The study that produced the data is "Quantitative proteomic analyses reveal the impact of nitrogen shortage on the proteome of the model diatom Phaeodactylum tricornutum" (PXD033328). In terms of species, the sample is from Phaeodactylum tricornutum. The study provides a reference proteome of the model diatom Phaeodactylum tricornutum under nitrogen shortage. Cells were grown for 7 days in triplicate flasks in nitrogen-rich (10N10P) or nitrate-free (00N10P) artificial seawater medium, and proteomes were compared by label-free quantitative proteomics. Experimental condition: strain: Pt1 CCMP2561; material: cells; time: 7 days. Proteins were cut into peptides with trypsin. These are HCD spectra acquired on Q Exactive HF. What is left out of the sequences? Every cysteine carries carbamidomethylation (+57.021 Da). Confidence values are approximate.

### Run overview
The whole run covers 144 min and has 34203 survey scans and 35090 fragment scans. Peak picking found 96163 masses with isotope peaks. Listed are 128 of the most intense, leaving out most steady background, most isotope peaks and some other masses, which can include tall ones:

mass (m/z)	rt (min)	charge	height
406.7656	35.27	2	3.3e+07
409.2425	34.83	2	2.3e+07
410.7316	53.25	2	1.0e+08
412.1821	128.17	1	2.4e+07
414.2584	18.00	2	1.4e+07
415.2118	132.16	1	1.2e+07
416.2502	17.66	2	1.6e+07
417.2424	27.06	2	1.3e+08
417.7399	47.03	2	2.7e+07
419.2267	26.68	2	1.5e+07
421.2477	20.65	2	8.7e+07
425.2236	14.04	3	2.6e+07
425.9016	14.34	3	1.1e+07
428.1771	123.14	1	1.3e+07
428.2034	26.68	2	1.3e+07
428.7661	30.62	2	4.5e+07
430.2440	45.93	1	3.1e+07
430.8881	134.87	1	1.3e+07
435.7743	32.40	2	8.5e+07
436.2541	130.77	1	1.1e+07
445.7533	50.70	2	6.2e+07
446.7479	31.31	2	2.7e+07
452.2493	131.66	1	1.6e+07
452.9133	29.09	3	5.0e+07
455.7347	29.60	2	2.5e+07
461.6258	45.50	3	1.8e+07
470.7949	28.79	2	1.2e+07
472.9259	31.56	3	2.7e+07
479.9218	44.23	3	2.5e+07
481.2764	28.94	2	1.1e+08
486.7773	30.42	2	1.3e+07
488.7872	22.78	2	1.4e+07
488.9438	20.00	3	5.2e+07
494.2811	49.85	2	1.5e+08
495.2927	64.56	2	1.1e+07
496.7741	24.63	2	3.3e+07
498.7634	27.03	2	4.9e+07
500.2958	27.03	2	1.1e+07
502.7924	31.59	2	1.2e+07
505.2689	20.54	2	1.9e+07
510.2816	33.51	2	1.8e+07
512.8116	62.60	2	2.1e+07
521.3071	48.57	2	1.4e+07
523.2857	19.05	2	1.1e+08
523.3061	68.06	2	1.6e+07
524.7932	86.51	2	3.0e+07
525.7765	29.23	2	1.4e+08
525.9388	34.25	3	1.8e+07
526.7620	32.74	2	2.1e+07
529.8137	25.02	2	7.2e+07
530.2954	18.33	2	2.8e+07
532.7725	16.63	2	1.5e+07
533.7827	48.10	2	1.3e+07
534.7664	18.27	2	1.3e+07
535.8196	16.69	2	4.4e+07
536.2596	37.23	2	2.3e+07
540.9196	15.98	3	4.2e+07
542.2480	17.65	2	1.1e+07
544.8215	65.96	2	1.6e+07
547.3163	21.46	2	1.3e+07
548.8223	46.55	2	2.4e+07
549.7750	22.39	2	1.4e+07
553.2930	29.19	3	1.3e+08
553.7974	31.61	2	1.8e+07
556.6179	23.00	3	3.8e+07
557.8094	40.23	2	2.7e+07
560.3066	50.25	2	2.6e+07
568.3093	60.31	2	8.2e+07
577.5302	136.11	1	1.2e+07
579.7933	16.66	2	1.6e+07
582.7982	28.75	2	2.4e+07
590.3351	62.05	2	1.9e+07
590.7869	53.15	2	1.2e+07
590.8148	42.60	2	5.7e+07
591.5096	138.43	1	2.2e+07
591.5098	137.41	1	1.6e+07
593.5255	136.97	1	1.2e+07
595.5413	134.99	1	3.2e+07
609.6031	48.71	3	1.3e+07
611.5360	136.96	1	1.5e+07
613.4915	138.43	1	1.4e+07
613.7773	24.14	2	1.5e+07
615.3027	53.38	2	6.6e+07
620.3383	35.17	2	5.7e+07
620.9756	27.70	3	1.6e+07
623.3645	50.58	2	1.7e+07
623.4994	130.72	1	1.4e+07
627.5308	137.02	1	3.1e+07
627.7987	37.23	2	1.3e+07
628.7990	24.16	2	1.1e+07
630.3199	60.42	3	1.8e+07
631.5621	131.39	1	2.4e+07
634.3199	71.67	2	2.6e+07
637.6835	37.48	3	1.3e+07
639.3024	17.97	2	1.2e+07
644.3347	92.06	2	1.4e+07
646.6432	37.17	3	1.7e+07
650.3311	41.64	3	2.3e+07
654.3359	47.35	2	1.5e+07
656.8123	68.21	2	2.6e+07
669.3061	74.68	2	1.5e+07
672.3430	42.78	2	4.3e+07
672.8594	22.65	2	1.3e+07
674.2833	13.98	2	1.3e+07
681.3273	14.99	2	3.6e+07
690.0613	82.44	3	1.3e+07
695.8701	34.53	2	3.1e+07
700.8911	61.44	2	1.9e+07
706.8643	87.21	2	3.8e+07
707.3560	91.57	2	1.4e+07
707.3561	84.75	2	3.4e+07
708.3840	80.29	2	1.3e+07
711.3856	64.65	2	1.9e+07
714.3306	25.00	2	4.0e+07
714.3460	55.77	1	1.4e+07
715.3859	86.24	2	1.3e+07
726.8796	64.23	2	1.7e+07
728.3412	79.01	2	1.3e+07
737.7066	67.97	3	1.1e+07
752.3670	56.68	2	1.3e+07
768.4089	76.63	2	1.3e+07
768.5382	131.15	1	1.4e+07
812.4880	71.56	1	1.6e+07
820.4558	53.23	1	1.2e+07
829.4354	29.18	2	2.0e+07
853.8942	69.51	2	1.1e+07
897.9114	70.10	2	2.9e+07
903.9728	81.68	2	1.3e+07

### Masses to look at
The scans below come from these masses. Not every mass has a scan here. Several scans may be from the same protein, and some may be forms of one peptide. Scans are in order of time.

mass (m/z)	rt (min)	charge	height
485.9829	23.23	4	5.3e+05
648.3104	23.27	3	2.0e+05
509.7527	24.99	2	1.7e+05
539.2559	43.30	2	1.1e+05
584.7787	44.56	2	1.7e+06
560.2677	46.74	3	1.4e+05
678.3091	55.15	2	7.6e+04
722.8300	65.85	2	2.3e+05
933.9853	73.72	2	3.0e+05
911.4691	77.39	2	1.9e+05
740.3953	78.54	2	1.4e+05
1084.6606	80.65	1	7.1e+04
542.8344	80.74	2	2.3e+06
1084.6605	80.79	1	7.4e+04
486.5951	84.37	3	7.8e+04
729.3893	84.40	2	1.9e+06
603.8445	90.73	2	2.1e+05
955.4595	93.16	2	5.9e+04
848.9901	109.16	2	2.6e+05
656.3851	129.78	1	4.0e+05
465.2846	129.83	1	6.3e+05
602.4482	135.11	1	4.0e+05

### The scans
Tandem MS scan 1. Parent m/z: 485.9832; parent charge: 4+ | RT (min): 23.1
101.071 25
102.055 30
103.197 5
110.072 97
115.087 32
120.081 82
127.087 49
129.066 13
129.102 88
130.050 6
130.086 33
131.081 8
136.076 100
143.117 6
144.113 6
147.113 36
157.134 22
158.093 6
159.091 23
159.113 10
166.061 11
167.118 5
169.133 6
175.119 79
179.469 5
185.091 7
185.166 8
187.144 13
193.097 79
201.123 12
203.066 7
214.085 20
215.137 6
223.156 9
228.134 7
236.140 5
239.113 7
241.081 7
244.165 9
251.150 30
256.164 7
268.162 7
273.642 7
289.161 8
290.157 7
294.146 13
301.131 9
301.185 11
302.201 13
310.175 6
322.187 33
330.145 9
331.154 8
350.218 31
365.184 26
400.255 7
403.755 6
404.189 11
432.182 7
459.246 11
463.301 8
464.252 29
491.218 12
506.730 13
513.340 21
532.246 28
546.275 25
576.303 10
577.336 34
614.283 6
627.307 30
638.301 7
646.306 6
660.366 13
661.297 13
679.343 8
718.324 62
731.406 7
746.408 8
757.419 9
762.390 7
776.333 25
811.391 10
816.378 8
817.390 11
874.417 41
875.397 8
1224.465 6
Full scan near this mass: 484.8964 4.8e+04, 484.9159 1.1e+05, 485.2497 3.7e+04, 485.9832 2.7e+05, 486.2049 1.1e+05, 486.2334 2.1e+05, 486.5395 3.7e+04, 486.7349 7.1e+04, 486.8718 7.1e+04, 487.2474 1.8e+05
What each peak is: 175.12 = y1+ +R, 322.19 = y2+ +F, 459.25 = y3+ +H, 546.28 = y4+ +S, 273.64 = y4++, 661.30 = y5+ +D, 331.15 = y5++, 776.33 = y6+ +D, 432.18 = y7++ +S, 350.22 = b3+ +VIH, 463.30 = b4+ +L, 158.09 = y1-NH3+, 875.40 = b15-NH3++, 185.17 = a2+, 101.07 = imm. Q, 102.06 = imm. E, 110.07 = imm. H, 120.08 = imm. F
Possible peptides:
1) VIHLTQEQESDDSHFR (0.99)
Source protein: Eukaryotic peptide chain release factor subunit 1 (PHATRDRAFT_50796, B7FU01)

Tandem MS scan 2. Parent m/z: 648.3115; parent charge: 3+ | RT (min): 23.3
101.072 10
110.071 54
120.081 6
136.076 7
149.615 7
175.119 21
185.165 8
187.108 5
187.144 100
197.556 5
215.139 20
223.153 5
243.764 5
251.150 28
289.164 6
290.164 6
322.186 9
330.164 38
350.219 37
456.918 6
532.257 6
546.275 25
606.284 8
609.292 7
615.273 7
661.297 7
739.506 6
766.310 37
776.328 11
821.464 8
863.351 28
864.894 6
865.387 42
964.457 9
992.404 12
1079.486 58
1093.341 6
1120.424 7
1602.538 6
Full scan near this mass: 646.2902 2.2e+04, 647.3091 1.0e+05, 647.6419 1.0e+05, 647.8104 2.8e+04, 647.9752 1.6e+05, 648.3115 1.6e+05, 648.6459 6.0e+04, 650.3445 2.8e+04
What each peak is: 175.12 = y1+ +R, 322.19 = y2+ +F, 546.28 = y4+ +SH, 661.30 = y5+ +D, 776.33 = y6+ +D, 863.35 = y7+ +S, 992.40 = y8+ +E, 864.89 = y14++, 350.22 = b3+ +VIH, 821.46 = b7+, 223.15 = b4-H2O++, 185.17 = a2+, 101.07 = imm. Q, 110.07 = imm. H, 120.08 = imm. F
Possible peptides:
1) VIHLTQEQESDDSHFR selected as M+2 (0.99)
Source protein: Eukaryotic peptide chain release factor subunit 1 (PHATRDRAFT_50796, B7FU01)

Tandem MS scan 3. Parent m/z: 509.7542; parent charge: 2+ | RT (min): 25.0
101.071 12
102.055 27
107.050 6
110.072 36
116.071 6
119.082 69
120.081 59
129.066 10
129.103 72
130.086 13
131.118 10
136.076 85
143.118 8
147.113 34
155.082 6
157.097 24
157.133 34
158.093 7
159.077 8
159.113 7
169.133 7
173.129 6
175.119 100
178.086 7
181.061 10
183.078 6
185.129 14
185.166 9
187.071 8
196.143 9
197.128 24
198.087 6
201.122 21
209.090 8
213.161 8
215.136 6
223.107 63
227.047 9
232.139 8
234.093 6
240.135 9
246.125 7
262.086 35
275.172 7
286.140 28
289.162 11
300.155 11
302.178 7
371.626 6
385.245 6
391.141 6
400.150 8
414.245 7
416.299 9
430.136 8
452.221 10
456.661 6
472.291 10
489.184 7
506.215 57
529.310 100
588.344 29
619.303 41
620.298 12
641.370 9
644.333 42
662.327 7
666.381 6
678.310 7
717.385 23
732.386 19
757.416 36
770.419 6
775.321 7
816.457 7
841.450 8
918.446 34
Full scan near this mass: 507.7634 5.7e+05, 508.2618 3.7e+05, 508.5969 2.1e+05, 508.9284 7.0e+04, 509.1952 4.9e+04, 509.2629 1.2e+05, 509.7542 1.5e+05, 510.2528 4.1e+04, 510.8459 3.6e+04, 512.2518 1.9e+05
What each peak is: 175.12 = y1+ +R, 472.29 = y4+ +PSL, 529.31 = y5+ +G, 644.33 = y6+ +D, 757.42 = y7+ +L, 262.09 = b2+ +TC, 158.09 = y1-NH3+, 234.09 = a2+
Possible peptides:
1) TCLDGPSLR (0.99)
Source protein: Uncharacterized protein (PHATRDRAFT_49269, B7GA20)
Likely interfering peptide: VGELLGCNR [z=2] - 157.10 = b2+, 286.14 = b3+, 289.16 = y2+, 506.22 = y4+, 619.30 = y5+, 732.39 = y6+, 918.45 = y8+

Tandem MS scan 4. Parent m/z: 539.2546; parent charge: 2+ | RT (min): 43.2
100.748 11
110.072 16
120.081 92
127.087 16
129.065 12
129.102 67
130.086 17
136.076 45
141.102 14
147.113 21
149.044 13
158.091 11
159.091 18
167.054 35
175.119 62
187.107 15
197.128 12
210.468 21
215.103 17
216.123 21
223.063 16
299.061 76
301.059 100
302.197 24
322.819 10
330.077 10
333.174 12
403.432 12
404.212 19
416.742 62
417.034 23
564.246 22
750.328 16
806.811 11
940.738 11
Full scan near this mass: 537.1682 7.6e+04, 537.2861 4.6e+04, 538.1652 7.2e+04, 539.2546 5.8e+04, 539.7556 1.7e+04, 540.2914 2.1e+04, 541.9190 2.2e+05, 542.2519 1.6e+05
What each peak is: 147.11 = y1+ +K, 333.17 = y3+ +GE, 404.21 = y4+ +A, 564.25 = y5+ +C, 750.33 = y6+ +W, 215.10 = b2+ +VD, 129.10 = y1-H2O+, 130.09 = y1-NH3+, 187.11 = a2+, 159.09 = imm. W
Possible peptides:
1) VDLWCAGEK (0.99)
Source protein: Ribosomal protein/NADH dehydrogenase domain-containing protein (PHATRDRAFT_44596, B7FUM1)

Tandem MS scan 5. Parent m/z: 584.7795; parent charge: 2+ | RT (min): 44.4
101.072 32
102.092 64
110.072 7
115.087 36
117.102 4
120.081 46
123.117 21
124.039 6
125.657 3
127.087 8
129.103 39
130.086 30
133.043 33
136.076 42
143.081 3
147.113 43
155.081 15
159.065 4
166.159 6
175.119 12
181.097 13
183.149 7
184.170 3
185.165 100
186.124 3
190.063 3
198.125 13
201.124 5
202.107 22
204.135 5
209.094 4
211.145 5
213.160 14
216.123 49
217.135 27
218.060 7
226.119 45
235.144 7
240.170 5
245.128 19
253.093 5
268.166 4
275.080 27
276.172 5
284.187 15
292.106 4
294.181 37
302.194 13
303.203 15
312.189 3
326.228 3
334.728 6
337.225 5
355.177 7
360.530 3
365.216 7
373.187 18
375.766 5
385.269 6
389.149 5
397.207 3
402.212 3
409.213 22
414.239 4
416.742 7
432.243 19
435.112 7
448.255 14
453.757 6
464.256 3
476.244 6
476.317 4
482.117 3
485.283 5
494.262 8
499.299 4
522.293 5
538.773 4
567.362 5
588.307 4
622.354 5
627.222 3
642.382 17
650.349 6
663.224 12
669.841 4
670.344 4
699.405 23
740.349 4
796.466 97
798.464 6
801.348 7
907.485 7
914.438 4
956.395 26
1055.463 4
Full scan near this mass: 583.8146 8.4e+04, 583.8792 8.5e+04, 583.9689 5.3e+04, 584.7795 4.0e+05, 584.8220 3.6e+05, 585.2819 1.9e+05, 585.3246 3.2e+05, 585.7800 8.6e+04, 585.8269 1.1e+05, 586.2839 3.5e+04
What each peak is: 147.11 = y1+ +K, 294.18 = y2+ +F, 522.29 = y4+ +LD, 956.40 = y8+, 1055.46 = y9+ +V, 213.16 = b2+ +LV, 373.19 = b3+ +C, 129.10 = y1-H2O+, 130.09 = y1-NH3+, 276.17 = y2-H2O+, 355.18 = b3-H2O+, 185.17 = a2+, 275.08 = internal-CGG, 389.15 = internal-CLD, 435.11 = internal-CGGC, 120.08 = imm. F, 133.04 = imm. C(cam)
Possible peptides:
1) LVCGGCLDFK (0.99)
Source protein: Uncharacterized protein (PHATRDRAFT_47103, B7G2G3)
Likely interfering peptide: FPQPGPIEGVK [z=2] - 245.13 = b2+, 303.20 = y3+, 432.24 = y4+, 642.38 = y6+, 699.41 = y7+

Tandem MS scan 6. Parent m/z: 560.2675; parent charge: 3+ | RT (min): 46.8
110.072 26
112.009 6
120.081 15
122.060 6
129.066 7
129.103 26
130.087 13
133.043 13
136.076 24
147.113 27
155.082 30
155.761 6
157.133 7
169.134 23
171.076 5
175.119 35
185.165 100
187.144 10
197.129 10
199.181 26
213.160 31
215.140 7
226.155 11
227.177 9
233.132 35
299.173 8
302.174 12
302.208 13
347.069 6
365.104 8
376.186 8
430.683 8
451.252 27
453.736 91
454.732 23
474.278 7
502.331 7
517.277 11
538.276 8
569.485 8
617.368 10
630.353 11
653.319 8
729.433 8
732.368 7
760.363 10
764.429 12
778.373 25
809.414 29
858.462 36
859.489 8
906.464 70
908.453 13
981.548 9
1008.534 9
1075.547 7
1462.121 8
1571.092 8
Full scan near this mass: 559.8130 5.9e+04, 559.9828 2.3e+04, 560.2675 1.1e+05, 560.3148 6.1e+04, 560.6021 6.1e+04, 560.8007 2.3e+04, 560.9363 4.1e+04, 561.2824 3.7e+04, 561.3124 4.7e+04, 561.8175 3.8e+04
What each peak is: 175.12 = y1+ +R, 502.33 = y4+ +IIT, 617.37 = y5+ +D, 764.43 = y6+ +F, 451.25 = y7++ +H, 1075.55 = y9+ +SS, 538.28 = y9++, 110.07 = imm. H, 120.08 = imm. F, 133.04 = imm. C(cam)
Possible peptides:
1) ESAGCVSSHFDIITR (0.90)
Source protein: Uncharacterized protein (PTTT1_LOCUS41248, A0A8J9X768)

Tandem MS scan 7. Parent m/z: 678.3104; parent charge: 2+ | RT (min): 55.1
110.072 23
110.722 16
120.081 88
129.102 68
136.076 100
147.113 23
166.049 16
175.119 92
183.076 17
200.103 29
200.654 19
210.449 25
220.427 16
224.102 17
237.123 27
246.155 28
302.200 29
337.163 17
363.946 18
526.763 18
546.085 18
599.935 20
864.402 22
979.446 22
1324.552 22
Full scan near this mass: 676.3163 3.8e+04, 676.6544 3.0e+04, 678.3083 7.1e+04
What each peak is: nothing assigned
Possible peptides: unidentified

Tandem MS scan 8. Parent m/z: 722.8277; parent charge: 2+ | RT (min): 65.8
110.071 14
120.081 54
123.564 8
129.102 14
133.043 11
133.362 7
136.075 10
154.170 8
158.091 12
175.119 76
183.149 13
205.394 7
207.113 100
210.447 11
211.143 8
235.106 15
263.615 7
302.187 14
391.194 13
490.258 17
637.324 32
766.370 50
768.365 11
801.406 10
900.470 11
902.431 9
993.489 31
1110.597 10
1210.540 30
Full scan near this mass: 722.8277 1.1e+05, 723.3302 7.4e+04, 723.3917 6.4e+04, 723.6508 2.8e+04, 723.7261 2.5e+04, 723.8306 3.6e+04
What each peak is: 175.12 = y1+ +R, 391.19 = y3+ +TD, 490.26 = y4+ +V, 637.32 = y5+ +F, 766.37 = y6+ +E, 993.49 = y8+ +NL, 1210.54 = y10+ +GC, 235.11 = b2+ +SF, 158.09 = y1-NH3+, 207.11 = a2+, 120.08 = imm. F, 133.04 = imm. C(cam)
Possible peptides:
1) SFGCNLEFVTDR (0.99)
Source protein: Eukaryotic peptide chain release factor subunit 1 (PHATRDRAFT_50796, B7FU01)

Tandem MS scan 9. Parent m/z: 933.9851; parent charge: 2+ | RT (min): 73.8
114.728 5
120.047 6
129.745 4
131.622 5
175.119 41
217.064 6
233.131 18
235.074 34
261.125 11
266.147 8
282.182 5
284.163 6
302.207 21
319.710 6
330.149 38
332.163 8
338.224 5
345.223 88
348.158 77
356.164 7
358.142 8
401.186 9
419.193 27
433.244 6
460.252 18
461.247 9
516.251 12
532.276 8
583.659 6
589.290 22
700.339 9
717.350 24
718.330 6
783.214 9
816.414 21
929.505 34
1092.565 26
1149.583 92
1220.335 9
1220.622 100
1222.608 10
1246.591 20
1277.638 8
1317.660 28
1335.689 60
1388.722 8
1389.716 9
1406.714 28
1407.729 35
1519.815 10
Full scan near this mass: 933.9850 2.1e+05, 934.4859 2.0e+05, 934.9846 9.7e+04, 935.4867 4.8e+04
What each peak is: nothing assigned
Possible peptides: unknown

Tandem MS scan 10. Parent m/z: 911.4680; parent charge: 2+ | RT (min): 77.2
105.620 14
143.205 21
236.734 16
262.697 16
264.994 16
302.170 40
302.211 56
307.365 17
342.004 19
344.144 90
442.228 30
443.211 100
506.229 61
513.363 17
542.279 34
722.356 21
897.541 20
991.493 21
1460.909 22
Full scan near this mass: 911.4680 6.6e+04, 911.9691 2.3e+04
What each peak is: 506.23 = y4+, 344.14 = b3+ +DDL, 443.21 = b4+ +V, 542.28 = b5+ +V, 442.23 = y4-CH4SO+
Possible peptides:
1) DDLVVILAGYKEPM[Oxidation]DK (0.90)
Source protein: Rubisco expression protein (cbbX, A0A6B9XT36)

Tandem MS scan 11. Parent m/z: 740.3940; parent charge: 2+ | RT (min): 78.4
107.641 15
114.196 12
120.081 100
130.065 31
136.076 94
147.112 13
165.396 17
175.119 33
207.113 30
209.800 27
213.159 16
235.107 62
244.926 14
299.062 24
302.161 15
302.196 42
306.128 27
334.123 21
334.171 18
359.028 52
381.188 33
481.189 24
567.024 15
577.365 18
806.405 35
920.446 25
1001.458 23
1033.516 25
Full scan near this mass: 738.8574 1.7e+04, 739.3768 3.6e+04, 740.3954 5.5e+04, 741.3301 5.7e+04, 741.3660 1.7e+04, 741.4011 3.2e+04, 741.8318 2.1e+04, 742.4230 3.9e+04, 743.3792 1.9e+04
What each peak is: 175.12 = y1+ +R, 806.41 = y6+, 920.45 = y7+ +N, 1033.52 = y8+ +L, 235.11 = b2+ +YA, 334.17 = b3+ +V, 207.11 = a2+, 136.08 = imm. Y
Possible peptides:
1) YAVILNPLYEER (0.99)
Source protein: Nucleosome assembly protein (PTTT1_LOCUS4359, A0A8J9S2E6)

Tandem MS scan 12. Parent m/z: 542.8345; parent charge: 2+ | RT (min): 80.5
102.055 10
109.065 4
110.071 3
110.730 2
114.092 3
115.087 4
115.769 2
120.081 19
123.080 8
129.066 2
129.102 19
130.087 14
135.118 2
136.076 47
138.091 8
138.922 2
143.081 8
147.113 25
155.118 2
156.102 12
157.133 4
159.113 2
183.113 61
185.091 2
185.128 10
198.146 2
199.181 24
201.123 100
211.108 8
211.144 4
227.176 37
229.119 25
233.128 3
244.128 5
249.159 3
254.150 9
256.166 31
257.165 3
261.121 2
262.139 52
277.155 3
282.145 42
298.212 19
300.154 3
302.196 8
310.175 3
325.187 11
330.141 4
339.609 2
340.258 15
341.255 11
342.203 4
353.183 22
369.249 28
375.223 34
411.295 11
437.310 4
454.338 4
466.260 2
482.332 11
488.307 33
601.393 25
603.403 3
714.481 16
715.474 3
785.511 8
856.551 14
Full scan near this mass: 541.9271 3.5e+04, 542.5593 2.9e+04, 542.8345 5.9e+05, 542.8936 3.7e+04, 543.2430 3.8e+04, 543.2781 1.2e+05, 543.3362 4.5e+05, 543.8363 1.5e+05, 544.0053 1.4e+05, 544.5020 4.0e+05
What each peak is: 147.11 = y1+ +K, 262.14 = y2+ +D, 375.22 = y3+ +I, 488.31 = y4+ +L, 601.39 = y5+ +L, 714.48 = y6+ +L, 785.51 = y7+ +A, 856.55 = y8+ +A, 229.12 = b2+ +EV, 300.15 = b3+ +A, 129.10 = y1-H2O+, 130.09 = y1-NH3+, 244.13 = y2-H2O+, 211.11 = b2-H2O+, 282.15 = b3-H2O+, 353.18 = b4-H2O+, 466.26 = b5-H2O+, 102.06 = a1+, 201.12 = a2+, 115.09 = internal-AA-CO, 143.08 = internal-AA, 157.13 = internal-AL-CO, 185.13 = internal-AL, 199.18 = internal-LL-CO, 227.18 = internal-LL, 256.17 = internal-AAL, 298.21 = internal-ALL, 340.26 = internal-LLL, 342.20 = internal-LID, 369.25 = internal-AALL, 411.30 = internal-ALLL
Possible peptides:
1) EVAALLLIDK (0.99)
Source protein: Rubisco expression protein (cbbX, A0A6B9XT36)

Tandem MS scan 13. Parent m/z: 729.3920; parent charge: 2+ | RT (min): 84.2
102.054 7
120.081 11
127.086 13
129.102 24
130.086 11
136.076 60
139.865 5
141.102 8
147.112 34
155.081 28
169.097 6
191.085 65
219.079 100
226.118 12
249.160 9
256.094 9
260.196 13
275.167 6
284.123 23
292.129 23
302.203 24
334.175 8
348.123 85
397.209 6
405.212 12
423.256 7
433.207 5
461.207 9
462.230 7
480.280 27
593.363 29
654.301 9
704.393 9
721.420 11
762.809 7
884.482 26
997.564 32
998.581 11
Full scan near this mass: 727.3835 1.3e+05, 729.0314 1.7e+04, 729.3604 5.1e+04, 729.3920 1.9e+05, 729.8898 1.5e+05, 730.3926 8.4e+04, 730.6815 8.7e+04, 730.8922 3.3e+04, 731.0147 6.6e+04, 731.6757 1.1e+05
What each peak is: 147.11 = y1+ +K, 260.20 = y2+ +I, 423.26 = y3+ +Y, 480.28 = y4+ +G, 593.36 = y5+ +L, 721.42 = y6+ +Q, 884.48 = y7+ +Y, 997.56 = y8+ +L, 219.08 = b2+ +M[Oxidation]A, 348.12 = b3+ +E, 461.21 = b4+ +I, 129.10 = y1-H2O+, 130.09 = y1-NH3+, 704.39 = y6-NH3+, 155.08 = b2-CH4SO+, 284.12 = b3-CH4SO+, 397.21 = b4-CH4SO+, 191.09 = a2+, 433.21 = a4+, 292.13 = internal-YQ, 334.18 = internal-LGY, 405.21 = internal-LYQ, 462.23 = internal-YQLG, 102.05 = imm. E, 136.08 = imm. Y
Possible peptides:
1) M[Oxidation]AEILYQLGYIK (0.99)
Source protein: Rubisco expression protein (cbbX, A0A6B9XT36)

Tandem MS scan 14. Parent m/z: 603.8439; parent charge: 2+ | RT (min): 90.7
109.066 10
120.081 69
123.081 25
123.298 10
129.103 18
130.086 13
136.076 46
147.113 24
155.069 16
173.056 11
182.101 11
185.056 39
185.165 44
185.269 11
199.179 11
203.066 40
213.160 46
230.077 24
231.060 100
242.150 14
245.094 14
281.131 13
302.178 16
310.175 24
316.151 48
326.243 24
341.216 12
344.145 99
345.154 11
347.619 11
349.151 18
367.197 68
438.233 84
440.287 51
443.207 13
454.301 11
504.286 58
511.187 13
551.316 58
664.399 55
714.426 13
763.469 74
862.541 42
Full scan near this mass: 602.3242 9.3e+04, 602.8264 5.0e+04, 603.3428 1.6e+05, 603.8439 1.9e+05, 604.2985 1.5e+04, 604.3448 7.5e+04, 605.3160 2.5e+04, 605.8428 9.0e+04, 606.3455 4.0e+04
What each peak is: 147.11 = y1+ +K, 310.18 = y2+ +Y, 367.20 = y3+ +G, 438.23 = y4+ +A, 551.32 = y5+ +L, 664.40 = y6+ +I, 763.47 = y7+ +V, 862.54 = y8+ +V, 231.06 = b2+ +DD, 344.15 = b3+ +L, 443.21 = b4+ +V, 129.10 = y1-H2O+, 130.09 = y1-NH3+, 203.07 = a2+, 316.15 = a3+, 185.17 = internal-LV-CO, 213.16 = internal-LV, 242.15 = internal-LAG, 326.24 = internal-VIL, 136.08 = imm. Y
Possible peptides:
1) DDLVVILAGYK selected as M+1 (0.99)
Source protein: Rubisco expression protein (cbbX, A0A6B9XT36)

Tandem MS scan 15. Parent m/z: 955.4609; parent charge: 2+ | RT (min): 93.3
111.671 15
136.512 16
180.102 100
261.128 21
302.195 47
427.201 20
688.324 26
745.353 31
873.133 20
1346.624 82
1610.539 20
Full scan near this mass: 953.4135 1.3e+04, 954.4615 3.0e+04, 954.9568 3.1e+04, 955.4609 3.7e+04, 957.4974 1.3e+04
What each peak is: 688.32 = y5+, 745.35 = y6+ +G, 1346.62 = y11+, 261.13 = b2+ +LM[Oxidation]
Possible peptides:
1) LM[Oxidation]TTVPLEDFGPWEEK selected as M+2 (0.90)
Source protein: Uncharacterized protein (PHATRDRAFT_47103, B7G2G3)

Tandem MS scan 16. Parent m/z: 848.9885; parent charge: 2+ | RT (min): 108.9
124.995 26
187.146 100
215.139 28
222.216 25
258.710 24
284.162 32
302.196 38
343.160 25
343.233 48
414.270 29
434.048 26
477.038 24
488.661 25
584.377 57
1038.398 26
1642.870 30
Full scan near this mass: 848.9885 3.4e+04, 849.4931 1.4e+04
What each peak is: 343.23 = y3+ +PVK, 414.27 = y4+ +A, 584.38 = y6+ +GL, 215.14 = b2+ +TL, 284.16 = b3-H2O+, 187.15 = a2+
Possible peptides:
1) TLSLLDEELVGLAPVK (0.90)
Source protein: Rubisco expression protein (cbbX, A0A6B9XT36)

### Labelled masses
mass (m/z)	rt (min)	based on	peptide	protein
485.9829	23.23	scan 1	VIHLTQEQESDDSHFR	Eukaryotic peptide chain release factor subunit 1 (B7FU01)
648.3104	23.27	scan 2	VIHLTQEQESDDSHFR selected as M+2	Eukaryotic peptide chain release factor subunit 1 (B7FU01)
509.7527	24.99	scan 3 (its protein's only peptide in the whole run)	TCLDGPSLR	Uncharacterized protein (B7GA20) (rests on one peptide)
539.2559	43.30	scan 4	VDLWCAGEK	Ribosomal protein/NADH dehydrogenase domain-containing protein (B7FUM1)
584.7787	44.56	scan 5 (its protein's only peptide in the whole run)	LVCGGCLDFK	Uncharacterized protein (B7G2G3) (rests on one peptide)
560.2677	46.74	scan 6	ESAGCVSSHFDIITR	Uncharacterized protein (A0A8J9X768)
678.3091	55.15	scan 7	not assigned	-
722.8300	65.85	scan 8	SFGCNLEFVTDR	Eukaryotic peptide chain release factor subunit 1 (B7FU01)
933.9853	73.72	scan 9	not assigned	-
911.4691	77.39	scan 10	DDLVVILAGYKEPM[Oxidation]DK	cbbX
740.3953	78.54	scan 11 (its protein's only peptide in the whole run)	YAVILNPLYEER	Nucleosome assembly protein (A0A8J9S2E6) (rests on one peptide)
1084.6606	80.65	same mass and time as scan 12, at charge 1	EVAALLLIDK	cbbX
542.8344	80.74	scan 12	EVAALLLIDK	cbbX
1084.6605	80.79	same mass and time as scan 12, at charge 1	EVAALLLIDK	cbbX
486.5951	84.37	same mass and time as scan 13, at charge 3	M[Oxidation]AEILYQLGYIK	cbbX
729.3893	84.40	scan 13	M[Oxidation]AEILYQLGYIK	cbbX
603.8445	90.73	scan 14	DDLVVILAGYK selected as M+1	cbbX
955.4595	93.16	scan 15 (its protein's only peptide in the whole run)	LM[Oxidation]TTVPLEDFGPWEEK selected as M+2	Uncharacterized protein (B7G2G3) (rests on one peptide)
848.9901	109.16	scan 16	TLSLLDEELVGLAPVK	cbbX
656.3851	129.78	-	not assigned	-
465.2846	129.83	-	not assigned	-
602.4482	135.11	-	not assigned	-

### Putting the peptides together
- Scans 1, 2 and 8: 2 peptides of Eukaryotic peptide chain release factor subunit 1 (PHATRDRAFT_50796, B7FU01). These scans cover residues 344-359 and 385-396 of its 457 residues.
- Scans 5 and 15: 2 peptides of Uncharacterized protein (PHATRDRAFT_47103, B7G2G3). These scans cover residues 91-116 of its 147 residues.
- Scans 10, 12, 13, 14 and 16: 5 peptides of Rubisco expression protein (cbbX, A0A6B9XT36). These scans cover residues 20-35, 40-49, 82-93 and 163-178 of its 290 residues.